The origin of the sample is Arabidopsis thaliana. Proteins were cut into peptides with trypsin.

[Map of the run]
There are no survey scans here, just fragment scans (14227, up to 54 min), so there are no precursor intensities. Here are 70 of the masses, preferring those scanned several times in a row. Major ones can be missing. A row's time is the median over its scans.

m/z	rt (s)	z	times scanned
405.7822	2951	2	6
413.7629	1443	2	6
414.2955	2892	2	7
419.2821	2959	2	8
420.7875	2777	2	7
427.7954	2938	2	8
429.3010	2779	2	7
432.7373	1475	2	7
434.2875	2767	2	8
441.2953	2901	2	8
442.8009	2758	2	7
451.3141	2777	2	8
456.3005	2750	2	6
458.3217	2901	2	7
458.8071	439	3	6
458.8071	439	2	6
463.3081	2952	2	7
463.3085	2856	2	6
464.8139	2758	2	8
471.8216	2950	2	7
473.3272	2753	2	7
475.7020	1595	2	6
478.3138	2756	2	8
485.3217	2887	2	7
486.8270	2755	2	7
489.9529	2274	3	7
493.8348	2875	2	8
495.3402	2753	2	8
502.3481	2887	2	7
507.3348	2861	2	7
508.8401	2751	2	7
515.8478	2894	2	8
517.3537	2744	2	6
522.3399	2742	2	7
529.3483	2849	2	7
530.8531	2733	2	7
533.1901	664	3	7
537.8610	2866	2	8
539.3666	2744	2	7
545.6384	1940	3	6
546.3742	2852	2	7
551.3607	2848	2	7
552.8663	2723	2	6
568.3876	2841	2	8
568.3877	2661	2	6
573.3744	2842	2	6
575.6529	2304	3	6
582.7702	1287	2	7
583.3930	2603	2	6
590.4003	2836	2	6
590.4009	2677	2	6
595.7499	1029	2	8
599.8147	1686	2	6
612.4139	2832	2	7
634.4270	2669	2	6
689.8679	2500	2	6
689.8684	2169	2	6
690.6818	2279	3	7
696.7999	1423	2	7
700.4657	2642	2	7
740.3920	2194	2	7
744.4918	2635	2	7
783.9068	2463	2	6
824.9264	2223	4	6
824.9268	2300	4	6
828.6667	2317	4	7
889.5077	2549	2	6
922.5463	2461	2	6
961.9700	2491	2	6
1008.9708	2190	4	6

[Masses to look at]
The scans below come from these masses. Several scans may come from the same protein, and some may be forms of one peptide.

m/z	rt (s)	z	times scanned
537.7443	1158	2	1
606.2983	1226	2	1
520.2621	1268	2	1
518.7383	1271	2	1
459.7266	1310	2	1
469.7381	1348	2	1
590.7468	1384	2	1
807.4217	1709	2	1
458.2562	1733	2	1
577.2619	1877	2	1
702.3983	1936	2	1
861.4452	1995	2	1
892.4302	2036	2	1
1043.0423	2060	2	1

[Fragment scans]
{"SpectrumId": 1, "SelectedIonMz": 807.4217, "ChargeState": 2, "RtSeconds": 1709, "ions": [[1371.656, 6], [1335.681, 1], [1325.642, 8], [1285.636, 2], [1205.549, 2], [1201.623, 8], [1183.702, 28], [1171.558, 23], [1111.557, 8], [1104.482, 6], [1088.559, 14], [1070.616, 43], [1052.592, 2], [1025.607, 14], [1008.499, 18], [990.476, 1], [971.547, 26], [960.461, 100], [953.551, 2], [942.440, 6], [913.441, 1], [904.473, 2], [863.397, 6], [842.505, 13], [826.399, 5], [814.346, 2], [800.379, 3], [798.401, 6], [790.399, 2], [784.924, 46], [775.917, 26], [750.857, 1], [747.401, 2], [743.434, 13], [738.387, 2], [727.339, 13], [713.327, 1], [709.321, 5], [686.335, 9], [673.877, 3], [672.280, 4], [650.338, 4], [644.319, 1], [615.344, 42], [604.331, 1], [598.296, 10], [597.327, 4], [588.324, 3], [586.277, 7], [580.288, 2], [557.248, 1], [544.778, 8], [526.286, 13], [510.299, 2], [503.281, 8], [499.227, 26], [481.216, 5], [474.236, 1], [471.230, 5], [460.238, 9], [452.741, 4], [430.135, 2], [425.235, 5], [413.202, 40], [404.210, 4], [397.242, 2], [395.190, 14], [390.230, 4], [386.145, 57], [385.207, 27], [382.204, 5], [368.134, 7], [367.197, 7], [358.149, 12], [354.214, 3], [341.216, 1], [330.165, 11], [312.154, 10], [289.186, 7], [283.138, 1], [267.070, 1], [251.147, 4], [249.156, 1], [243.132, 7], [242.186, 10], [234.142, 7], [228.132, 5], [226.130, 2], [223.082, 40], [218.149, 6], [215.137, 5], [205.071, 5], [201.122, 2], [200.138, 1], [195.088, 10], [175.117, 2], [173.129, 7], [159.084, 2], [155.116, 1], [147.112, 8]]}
Peptide: [-17.0265]-QTSILKPSTGDVDAAK - secure
Source protein: Small acidic protein-like domain-containing protein (C24_LOCUS15931, A0A5S9XLF1)
Explained peaks: y(1) (147.11), y(2)-H2O (200.14), y(2)-NH3 (201.12), y(2) (218.15), y(3) (289.19), a(4) (385.21), b(4)-H2O (395.19), y(4) (404.21), b(4) (413.20), y(5) (503.28), b(5) (526.29), y(11)^2 (544.78), y(9) (863.40), y(10)-H2O (942.44), y(10) (960.46), y(11) (1088.56), b(11) (1111.56), y(12) (1201.62), b(13) (1325.64)

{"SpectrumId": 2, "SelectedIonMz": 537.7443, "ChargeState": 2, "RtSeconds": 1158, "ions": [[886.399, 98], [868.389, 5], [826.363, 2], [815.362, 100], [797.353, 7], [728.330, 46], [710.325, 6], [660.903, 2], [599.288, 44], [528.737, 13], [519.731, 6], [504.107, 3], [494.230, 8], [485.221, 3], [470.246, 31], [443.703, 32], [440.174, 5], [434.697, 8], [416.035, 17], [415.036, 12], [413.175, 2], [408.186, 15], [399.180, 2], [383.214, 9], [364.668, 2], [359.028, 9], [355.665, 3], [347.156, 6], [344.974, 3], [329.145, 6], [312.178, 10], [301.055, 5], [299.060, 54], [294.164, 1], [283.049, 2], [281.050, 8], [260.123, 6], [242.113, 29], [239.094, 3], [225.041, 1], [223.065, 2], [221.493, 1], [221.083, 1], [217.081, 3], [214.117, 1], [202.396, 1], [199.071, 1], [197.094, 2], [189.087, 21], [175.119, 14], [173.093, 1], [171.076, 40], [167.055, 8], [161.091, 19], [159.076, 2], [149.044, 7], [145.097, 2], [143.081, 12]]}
Peptide: STASEESAHR - secure
Source protein: Small acidic protein-like domain-containing protein (C24_LOCUS15931, A0A5S9XLF1)
Explained peaks: int TA-CO (145.10), int AS (159.08), a(2) (161.09), b(2)-H2O (171.08), int TA (173.09), y(1) (175.12), b(2) (189.09), int SE-H2O (199.07), int SE (217.08), b(3)-H2O (242.11), b(3) (260.12), y(2)-H2O (294.16), y(2) (312.18), b(4)-H2O (329.15), b(4) (347.16), y(6)-H2O^2 (355.67), y(6)^2 (364.67), y(3) (383.21), y(7)-H2O^2 (399.18), y(7)^2 (408.19), y(8)-H2O^2 (434.70), y(8)^2 (443.70), y(4) (470.25), y(9)-H2O^2 (485.22), y(9)^2 (494.23), prec-H2O^2 (528.74), y(5) (599.29), y(6)-H2O (710.33), y(6) (728.33), y(7)-H2O (797.35), y(7) (815.36), y(8)-H2O (868.39), y(8) (886.40)

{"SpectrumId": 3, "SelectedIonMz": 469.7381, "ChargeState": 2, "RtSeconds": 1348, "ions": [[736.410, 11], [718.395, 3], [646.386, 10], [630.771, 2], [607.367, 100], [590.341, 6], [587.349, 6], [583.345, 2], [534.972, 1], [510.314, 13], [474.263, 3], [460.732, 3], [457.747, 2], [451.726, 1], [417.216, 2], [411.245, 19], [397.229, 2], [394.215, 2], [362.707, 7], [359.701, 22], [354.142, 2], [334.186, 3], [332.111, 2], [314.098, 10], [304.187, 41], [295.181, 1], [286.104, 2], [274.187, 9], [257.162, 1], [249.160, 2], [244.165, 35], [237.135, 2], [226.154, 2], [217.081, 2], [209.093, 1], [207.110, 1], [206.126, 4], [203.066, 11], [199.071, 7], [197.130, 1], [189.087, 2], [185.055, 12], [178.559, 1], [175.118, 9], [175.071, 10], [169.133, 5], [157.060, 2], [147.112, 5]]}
Peptide: DSEPVHVR - secure
Source protein: Small acidic protein-like domain-containing protein (C24_LOCUS15931, A0A5S9XLF1)
Explained peaks: int PV-CO (169.13), a(2) (175.07), y(1) (175.12), b(2)-H2O (185.06), int SE-CO (189.09), int PV (197.13), int SE-H2O (199.07), b(2) (203.07), int SE (217.08), int VH (237.14), y(2)-NH3 (257.16), y(2) (274.19), y(5)^2 (304.19), b(3)-H2O (314.10), b(3) (332.11), int PVH (334.19), y(6)-H2O^2 (359.70), y(3)-NH3 (394.22), y(3) (411.25), prec-H2O^2 (460.73), y(4) (510.31), y(5)-NH3 (590.34), y(5) (607.37), y(6)-H2O (718.40), y(6) (736.41)

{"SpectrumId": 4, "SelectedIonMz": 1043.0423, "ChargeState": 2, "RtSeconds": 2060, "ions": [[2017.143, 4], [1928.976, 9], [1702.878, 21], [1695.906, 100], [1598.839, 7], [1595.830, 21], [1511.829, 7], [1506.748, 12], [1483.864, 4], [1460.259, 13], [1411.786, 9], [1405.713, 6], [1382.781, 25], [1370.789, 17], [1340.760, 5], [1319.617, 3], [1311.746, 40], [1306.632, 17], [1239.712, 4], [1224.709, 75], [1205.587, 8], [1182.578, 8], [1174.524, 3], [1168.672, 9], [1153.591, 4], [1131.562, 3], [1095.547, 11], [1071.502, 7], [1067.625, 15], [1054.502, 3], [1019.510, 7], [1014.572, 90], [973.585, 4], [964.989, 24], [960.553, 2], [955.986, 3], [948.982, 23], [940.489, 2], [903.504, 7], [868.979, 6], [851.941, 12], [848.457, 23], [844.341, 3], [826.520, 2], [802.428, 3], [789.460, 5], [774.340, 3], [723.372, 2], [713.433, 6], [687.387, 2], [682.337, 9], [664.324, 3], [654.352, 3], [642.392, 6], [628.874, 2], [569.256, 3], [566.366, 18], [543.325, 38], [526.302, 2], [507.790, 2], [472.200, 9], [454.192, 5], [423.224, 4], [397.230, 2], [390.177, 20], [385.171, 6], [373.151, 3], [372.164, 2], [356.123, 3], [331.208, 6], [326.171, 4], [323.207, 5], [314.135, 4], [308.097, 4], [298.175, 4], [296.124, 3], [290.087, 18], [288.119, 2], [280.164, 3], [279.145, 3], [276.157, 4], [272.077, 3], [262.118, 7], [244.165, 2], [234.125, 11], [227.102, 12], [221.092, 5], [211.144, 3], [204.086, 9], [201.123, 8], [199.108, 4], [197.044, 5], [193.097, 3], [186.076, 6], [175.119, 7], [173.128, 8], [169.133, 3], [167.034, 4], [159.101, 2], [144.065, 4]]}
Peptide: NFQPSEASPIPGAFVPGLTR - secure
Source protein: Flowering time control protein FY (FY, Q6NLV4)
Explained peaks: y(1) (175.12), int PI (211.14), a(2) (234.13), b(2) (262.12), int SPI-H2O (280.16), int SEA (288.12), int PSE-H2O (296.12), int SPI (298.18), int PSE (314.14), b(3)-H2O (372.16), b(3)-NH3 (373.15), int PSEA (385.17), b(3) (390.18), int PSEAS (472.20), y(10)^2 (507.79), y(5)-NH3 (526.30), y(5) (543.33), int PSEASP (569.26), y(6) (642.39), b(7) (774.34), y(7) (789.46), b(8)-NH3 (844.34), y(17)^2 (848.46), y(10) (1014.57), b(10) (1071.50), y(12) (1224.71), y(13) (1311.75), y(14) (1382.78), y(15) (1511.83), y(16) (1598.84), y(17) (1695.91)

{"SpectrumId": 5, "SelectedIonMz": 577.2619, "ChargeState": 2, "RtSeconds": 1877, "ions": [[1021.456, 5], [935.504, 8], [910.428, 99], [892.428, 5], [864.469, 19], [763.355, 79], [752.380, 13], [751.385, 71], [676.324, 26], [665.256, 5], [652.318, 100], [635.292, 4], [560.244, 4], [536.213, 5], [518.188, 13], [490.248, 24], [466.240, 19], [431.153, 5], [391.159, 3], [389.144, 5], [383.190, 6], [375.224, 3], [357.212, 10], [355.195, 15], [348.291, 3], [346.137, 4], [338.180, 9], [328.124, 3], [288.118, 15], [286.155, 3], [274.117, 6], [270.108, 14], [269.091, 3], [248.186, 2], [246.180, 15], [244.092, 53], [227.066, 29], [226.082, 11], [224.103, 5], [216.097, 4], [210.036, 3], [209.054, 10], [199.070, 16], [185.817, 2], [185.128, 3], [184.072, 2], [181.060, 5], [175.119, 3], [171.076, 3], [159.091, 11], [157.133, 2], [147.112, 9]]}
Peptide: DQFSWDEVK - secure
Source protein: hypothetical protein (At3g52220, A0A384L4L6)
Explained peaks: y(1) (147.11), W immonium (159.09), a(2) (216.10), b(2)-H2O (226.08), b(2)-NH3 (227.07), b(2) (244.09), y(2) (246.18), int SW (274.12), y(3)-H2O (357.21), y(3) (375.22), int SWD (389.14), b(3) (391.16), int WDE (431.15), y(4) (490.25), int SWDE (518.19), int FSWD (536.21), y(5) (676.32), y(6) (763.36), y(7) (910.43), y(8)-NH3 (1021.46)
Probable second peptide in the scan: ESALVWQYR/2 at m/z 576.29, with y(1) (175.12), b(3) (288.12), y(2) (338.18), y(3) (466.24), y(4) (652.32), y(5) (751.39), y(6) (864.47), y(7) (935.50)

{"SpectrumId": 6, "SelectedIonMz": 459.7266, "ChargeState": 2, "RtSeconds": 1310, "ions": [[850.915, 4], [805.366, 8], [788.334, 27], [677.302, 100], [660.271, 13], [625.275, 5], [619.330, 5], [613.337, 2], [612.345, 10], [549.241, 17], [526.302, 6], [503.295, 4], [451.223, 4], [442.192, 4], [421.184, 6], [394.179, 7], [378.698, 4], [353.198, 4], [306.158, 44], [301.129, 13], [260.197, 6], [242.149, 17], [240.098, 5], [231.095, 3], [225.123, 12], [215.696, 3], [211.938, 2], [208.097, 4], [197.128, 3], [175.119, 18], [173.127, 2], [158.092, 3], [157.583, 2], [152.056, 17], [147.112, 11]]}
Peptide: LQQQDMR - secure
Source protein: hypothetical protein (At5g12120, A0A178U7T2)
Explained peaks: y(1)-NH3 (158.09), y(1) (175.12), b(2)-NH3 (225.12), b(2) (242.15), y(2) (306.16), y(6)-H2O^2 (394.18), y(3) (421.18), y(4) (549.24), y(5)-NH3 (660.27), y(5) (677.30), y(6)-NH3 (788.33), y(6) (805.37)

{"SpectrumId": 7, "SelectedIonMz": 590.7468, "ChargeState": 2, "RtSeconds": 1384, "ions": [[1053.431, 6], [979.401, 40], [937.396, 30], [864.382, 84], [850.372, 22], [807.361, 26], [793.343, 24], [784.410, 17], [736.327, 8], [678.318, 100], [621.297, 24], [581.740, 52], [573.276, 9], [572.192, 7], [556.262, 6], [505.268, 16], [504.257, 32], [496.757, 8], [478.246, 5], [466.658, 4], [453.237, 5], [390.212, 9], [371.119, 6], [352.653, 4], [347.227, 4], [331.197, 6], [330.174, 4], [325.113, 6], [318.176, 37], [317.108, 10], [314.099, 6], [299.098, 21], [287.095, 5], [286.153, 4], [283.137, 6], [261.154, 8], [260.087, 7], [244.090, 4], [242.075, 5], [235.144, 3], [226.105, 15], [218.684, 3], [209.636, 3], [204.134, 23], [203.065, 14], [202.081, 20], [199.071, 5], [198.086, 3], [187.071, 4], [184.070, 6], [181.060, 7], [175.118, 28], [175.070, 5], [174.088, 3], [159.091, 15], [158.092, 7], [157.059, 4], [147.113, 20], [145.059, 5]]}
Peptide: GGSDGESSWGNK - secure
Source protein: Protein RNA-directed DNA methylation 3 (RDM3, F4JW79)
Explained peaks: int GS (145.06), y(1) (147.11), int SS-H2O (157.06), W immonium (159.09), a(3) (174.09), int SS (175.07), b(3)-H2O (184.07), int GE (187.07), b(3) (202.08), int SD (203.07), int GSD-H2O (242.08), int GSD (260.09), y(2) (261.15), b(4)-H2O (299.10), b(4) (317.11), y(3) (318.18), y(4) (504.26), b(7)-H2O (572.19), y(5)-H2O (573.28), prec-H2O^2 (581.74), y(6) (678.32), y(7) (807.36), y(8) (864.38), y(9) (979.40)

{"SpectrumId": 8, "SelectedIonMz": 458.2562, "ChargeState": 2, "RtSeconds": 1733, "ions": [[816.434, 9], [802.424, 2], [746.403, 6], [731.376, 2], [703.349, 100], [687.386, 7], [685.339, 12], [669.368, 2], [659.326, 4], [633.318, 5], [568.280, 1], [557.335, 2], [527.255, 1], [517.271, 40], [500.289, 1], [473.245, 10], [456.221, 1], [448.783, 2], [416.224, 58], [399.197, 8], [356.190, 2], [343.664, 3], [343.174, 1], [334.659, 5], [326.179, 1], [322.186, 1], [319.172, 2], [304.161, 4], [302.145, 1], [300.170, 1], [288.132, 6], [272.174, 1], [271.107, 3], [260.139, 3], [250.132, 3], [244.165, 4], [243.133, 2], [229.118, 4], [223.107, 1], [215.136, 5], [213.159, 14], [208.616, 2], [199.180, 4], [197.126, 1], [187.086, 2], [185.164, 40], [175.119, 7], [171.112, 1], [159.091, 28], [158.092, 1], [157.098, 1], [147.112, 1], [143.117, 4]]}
Peptide: VLWTPSGR - secure
Source protein: Flowering time control protein FY (FY, Q6NLV4)
Explained peaks: y(1)-NH3 (158.09), W immonium (159.09), y(1) (175.12), a(2) (185.16), y(4)^2 (208.62), b(2) (213.16), y(5)-H2O^2 (250.13), int WT-CO (260.14), int LW-CO (272.17), int WT (288.13), int LW (300.17), y(3)-NH3 (302.15), y(3) (319.17), y(6)-H2O^2 (343.17), y(6)-NH3^2 (343.66), y(4)-NH3 (399.20), y(4) (416.22), b(4) (500.29), y(5) (517.27), y(6)-H2O (685.34), y(6) (703.35), y(7) (816.43)

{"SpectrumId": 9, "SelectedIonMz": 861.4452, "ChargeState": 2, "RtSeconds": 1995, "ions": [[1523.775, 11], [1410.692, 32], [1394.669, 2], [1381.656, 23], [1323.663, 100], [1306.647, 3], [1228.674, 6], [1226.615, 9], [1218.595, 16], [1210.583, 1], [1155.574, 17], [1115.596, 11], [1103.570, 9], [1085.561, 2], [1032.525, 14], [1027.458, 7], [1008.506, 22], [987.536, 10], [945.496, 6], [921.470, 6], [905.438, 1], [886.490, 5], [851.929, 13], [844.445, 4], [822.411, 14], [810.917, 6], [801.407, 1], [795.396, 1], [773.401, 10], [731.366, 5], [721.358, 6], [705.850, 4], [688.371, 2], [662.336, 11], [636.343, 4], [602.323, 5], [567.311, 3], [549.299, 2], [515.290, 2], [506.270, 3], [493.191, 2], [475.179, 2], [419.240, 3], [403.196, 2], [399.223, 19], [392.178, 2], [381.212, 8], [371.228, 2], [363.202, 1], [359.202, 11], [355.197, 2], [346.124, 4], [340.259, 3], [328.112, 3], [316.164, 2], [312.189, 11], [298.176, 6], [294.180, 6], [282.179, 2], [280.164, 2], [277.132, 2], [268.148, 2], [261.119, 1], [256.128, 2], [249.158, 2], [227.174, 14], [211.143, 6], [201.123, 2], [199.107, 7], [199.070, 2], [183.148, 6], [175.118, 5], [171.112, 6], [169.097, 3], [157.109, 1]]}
Peptide: TPLSPAFSVTSQSPFR - secure
Source protein: Transcription factor bHLH153 (BHLH153, Q7XJU2)
Explained peaks: y(1)-H2O (157.11), int PA (169.10), a(2) (171.11), y(1) (175.12), int PL-CO (183.15), b(2) (199.11), int LS (201.12), int PL (211.14), int SPA (256.13), int PLS-H2O (280.16), b(3)-H2O (294.18), int PLS (298.18), b(3) (312.19), int PAF (316.16), a(4) (371.23), b(4)-H2O (381.21), b(4) (399.22), int SPAF (403.20), y(3) (419.24), y(4) (506.27), b(6)-H2O (549.30), b(6) (567.31), y(12)^2 (662.34), y(13)^2 (705.85), y(6) (721.36), b(8) (801.41), y(15)^2 (810.92), y(7) (822.41), y(8) (921.47), y(9) (1008.51), y(10) (1155.57), y(11) (1226.62), y(12)-NH3 (1306.65), y(12) (1323.66), y(13) (1410.69), y(14) (1523.78)

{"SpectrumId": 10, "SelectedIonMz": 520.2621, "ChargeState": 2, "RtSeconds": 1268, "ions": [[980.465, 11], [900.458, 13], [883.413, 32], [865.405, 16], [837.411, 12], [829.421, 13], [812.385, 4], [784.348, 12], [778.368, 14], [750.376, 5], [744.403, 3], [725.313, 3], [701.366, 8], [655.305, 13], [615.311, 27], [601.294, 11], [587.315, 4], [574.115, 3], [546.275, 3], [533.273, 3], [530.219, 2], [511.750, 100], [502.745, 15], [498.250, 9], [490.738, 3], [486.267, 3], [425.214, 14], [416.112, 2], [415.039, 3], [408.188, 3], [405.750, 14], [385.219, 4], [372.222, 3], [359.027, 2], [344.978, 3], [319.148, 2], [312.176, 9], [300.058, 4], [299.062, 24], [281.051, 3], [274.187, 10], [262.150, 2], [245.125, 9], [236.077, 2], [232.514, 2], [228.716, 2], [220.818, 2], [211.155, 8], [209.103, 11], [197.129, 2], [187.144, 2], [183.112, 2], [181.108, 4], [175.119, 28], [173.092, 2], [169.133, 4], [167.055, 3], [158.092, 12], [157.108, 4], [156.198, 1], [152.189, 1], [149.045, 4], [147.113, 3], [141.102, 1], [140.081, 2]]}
Peptide: RVETEYSR - secure
Source protein: Small acidic protein-like domain-containing protein (C24_LOCUS15931, A0A5S9XLF1)
Explained peaks: y(1)-H2O (157.11), y(1)-NH3 (158.09), y(1) (175.12), y(2)-NH3 (245.13), y(2) (262.15), y(5)-H2O^2 (319.15), b(3) (385.22), y(3)-NH3 (408.19), y(3) (425.21), b(4) (486.27), prec-NH3^2 (511.75), a(5) (587.32), b(5) (615.31), y(5) (655.31), a(6) (750.38), b(6) (778.37), y(6) (784.35), a(7) (837.41), b(7) (865.41), y(7) (883.41)

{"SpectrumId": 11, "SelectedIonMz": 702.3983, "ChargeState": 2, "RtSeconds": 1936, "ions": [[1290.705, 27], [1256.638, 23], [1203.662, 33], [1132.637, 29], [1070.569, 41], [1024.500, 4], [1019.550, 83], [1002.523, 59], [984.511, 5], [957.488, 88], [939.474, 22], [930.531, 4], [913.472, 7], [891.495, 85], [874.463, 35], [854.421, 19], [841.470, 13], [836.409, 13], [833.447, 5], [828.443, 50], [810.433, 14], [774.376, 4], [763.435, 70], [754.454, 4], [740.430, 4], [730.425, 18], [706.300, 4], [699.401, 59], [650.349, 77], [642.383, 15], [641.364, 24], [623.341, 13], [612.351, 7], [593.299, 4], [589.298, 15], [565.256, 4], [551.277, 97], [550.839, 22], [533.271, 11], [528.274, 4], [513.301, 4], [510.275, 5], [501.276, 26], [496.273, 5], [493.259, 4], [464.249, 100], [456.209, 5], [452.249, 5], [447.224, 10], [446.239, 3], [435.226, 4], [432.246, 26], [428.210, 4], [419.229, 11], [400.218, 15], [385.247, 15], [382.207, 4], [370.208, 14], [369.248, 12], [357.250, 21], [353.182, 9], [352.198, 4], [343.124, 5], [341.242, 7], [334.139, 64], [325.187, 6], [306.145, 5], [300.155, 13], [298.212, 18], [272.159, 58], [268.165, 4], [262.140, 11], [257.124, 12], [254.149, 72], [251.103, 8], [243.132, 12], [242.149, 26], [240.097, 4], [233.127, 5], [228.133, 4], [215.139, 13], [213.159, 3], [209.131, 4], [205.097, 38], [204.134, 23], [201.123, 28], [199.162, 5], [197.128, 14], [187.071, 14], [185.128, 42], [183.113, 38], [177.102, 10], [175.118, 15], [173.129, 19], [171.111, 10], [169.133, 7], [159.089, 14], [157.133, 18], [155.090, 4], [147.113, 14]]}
Peptide: ISALQQIVSPYGK - secure
Source protein: Transcription factor bHLH153 (BHLH153, Q7XJU2) (or a close relative)
Explained peaks: y(1) (147.11), int AL-CO (157.13), a(2) (173.13), b(2)-H2O (183.11), int AL (185.13), b(2) (201.12), y(2) (204.13), int IV (213.16), int LQ (242.15), b(3)-H2O (254.15), int QQ (257.12), b(3) (272.16), a(4) (357.25), int LQQ (370.21), b(4) (385.25), int SALQ (400.22), y(4)-H2O (446.24), y(4)-NH3 (447.22), y(4) (464.25), b(5)-NH3 (496.27), y(9)-H2O^2 (501.28), y(9)^2 (510.28), b(5) (513.30), y(5)-H2O (533.27), y(5) (551.28), b(6)-H2O (623.34), b(6) (641.36), y(6) (650.35), b(7) (754.45), y(7) (763.44), y(8)-NH3 (874.46), y(8) (891.50), y(9)-NH3 (1002.52), y(9) (1019.55), y(10) (1132.64), y(11) (1203.66), y(12) (1290.71)
Probable second peptide in the scan: FGEIEEGPLGLDK/2 at m/z 702.36, with b(2) (205.10), y(2) (262.14), b(3) (334.14), y(4) (432.25), y(6) (642.38), y(7) (699.40), y(8) (828.44), y(9) (957.49), y(10) (1070.57), y(12) (1256.64)

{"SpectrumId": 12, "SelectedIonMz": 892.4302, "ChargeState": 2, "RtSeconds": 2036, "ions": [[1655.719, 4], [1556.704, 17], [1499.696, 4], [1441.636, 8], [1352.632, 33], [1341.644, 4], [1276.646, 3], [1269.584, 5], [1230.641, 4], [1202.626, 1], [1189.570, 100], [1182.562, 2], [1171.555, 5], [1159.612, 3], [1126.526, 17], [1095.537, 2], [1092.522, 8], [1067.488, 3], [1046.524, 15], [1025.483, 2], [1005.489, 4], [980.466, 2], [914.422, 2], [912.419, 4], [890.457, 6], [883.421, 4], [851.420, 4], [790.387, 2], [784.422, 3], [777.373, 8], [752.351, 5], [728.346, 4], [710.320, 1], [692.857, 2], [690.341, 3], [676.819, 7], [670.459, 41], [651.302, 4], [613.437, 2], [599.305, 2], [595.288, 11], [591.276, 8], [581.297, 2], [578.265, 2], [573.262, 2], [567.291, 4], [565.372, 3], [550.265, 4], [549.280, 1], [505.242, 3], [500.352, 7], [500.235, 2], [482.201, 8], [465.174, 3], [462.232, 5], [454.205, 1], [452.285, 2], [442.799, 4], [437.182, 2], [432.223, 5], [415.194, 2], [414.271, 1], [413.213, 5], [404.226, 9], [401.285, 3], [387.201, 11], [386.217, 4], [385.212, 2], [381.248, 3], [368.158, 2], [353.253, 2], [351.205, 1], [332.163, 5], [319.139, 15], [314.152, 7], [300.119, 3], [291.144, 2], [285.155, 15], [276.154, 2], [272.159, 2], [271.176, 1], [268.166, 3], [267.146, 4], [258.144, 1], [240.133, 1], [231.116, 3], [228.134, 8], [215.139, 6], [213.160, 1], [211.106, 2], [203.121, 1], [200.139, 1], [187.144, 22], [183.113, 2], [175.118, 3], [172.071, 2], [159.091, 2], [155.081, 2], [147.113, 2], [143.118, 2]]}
Peptide: INGFYPSDISVEWEK - secure
Explained peaks: y(1) (147.11), W immonium (159.09), int NG (172.07), a(2) (200.14), b(2)-NH3 (211.11), b(2) (228.13), y(2)-H2O (258.14), b(3)-H2O (267.15), y(2) (276.15), b(3) (285.16), int PSD (300.12), int NGF (319.14), int GFY (368.16), a(4) (404.23), b(4)-NH3 (415.19), b(4) (432.22), y(3) (462.23), int NGFY (482.20), int PSDIS (500.24), a(5) (567.29), y(4)-H2O (573.26), b(5)-NH3 (578.27), y(4) (591.28), b(5) (595.29), int PSDISV (599.31), y(11)^2 (676.82), y(5) (690.34), y(6) (777.37), prec-H2O^2 (883.42), y(7) (890.46), y(8) (1005.49), y(9) (1092.52), y(10)-H2O (1171.56), y(10) (1189.57), y(11) (1352.63), y(12) (1499.70), y(13) (1556.70)

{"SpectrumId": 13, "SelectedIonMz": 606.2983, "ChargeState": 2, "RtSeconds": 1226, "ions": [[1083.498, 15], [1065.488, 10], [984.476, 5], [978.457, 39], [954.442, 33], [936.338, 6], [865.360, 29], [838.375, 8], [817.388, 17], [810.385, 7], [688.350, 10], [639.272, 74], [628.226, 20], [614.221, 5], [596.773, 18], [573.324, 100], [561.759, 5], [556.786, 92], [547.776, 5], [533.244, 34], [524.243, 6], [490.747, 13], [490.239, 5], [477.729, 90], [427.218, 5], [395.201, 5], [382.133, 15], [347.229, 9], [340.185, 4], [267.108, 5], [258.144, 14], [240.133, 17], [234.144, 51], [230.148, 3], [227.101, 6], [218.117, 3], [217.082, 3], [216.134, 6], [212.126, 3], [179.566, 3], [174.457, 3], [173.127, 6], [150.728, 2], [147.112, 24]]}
Peptide: KEHEDPEISK - secure
Source protein: Small acidic protein-like domain-containing protein (C24_LOCUS15931, A0A5S9XLF1)
Explained peaks: y(1) (147.11), y(2)-H2O (216.13), int PE (227.10), a(2) (230.15), y(2) (234.14), b(2)-H2O (240.13), b(2) (258.14), int EH (267.11), int PEI (340.19), y(3) (347.23), int HED (382.13), b(3) (395.20), int PEIS (427.22), y(8)^2 (477.73), b(4) (524.24), b(9)^2 (533.24), y(5) (573.32), b(5) (639.27), y(6) (688.35), y(7) (817.39), b(7) (865.36), y(8) (954.44), b(8) (978.46), b(9) (1065.49), y(9) (1083.50)

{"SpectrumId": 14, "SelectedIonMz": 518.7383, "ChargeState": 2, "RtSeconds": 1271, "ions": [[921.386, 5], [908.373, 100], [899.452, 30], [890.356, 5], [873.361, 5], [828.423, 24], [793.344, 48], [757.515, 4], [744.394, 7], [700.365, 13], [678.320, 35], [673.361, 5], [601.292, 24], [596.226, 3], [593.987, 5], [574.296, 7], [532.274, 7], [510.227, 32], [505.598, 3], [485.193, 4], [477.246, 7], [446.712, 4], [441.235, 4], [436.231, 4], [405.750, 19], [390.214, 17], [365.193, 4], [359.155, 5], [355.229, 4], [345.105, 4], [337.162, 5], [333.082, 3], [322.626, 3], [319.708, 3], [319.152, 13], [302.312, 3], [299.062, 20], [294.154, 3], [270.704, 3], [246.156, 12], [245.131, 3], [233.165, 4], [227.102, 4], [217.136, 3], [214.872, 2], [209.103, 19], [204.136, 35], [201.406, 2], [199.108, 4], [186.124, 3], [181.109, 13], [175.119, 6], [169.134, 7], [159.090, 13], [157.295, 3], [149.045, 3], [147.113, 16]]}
Peptide: KDDGGSSWGK - secure
Source protein: Protein RNA-directed DNA methylation 3 (RDM3, F4JW79)
Explained peaks: y(1) (147.11), W immonium (159.09), y(2)-H2O (186.12), y(2) (204.14), b(2)-NH3 (227.10), int DDGG (345.11), b(3) (359.16), y(3) (390.21), y(4) (477.25), prec-NH3^2 (510.23), y(7) (678.32), y(8) (793.34), b(9) (890.36), y(9) (908.37)

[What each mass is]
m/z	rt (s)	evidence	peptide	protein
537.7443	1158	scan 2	STASEESAHR	Small acidic protein-like domain-containing protein (A0A5S9XLF1)
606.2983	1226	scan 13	KEHEDPEISK	Small acidic protein-like domain-containing protein (A0A5S9XLF1)
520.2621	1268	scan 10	RVETEYSR	Small acidic protein-like domain-containing protein (A0A5S9XLF1)
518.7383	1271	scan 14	KDDGGSSWGK	RDM3
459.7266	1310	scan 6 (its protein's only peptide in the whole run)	LQQQDMR	hypothetical protein (A0A178U7T2) (rests on one peptide)
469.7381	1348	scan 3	DSEPVHVR	Small acidic protein-like domain-containing protein (A0A5S9XLF1)
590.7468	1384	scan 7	GGSDGESSWGNK	RDM3
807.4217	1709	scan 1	[-17.0265]-QTSILKPSTGDVDAAK	Small acidic protein-like domain-containing protein (A0A5S9XLF1)
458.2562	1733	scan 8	VLWTPSGR	FY
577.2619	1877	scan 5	DQFSWDEVK	hypothetical protein (A0A384L4L6)
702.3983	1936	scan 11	ISALQQIVSPYGK	BHLH153 (or a close relative)
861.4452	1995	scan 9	TPLSPAFSVTSQSPFR	BHLH153
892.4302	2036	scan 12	INGFYPSDISVEWEK	-
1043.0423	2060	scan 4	NFQPSEASPIPGAFVPGLTR	FY

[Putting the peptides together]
- Scans 1, 2, 3, 10 and 13: 5 peptides of Small acidic protein-like domain-containing protein (C24_LOCUS15931, A0A5S9XLF1). These scans cover residues 113-120, 182-189, 251-260, 308-323 and 358-367 of its 436 residues.
- Scans 4 and 8: 2 peptides of Flowering time control protein FY (FY, Q6NLV4). These scans cover residues 129-136 and 434-453 of its 647 residues.
- Scans 7 and 14: 2 peptides of Protein RNA-directed DNA methylation 3 (RDM3, F4JW79). These scans cover residues 858-869 and 971-980 of its 1493 residues.
- Scans 9 and 11: 2 peptides of Transcription factor bHLH153 (BHLH153, Q7XJU2). These scans cover residues 47-59 and 134-149 of its 149 residues. 1 of the peptides could also come from a close relative.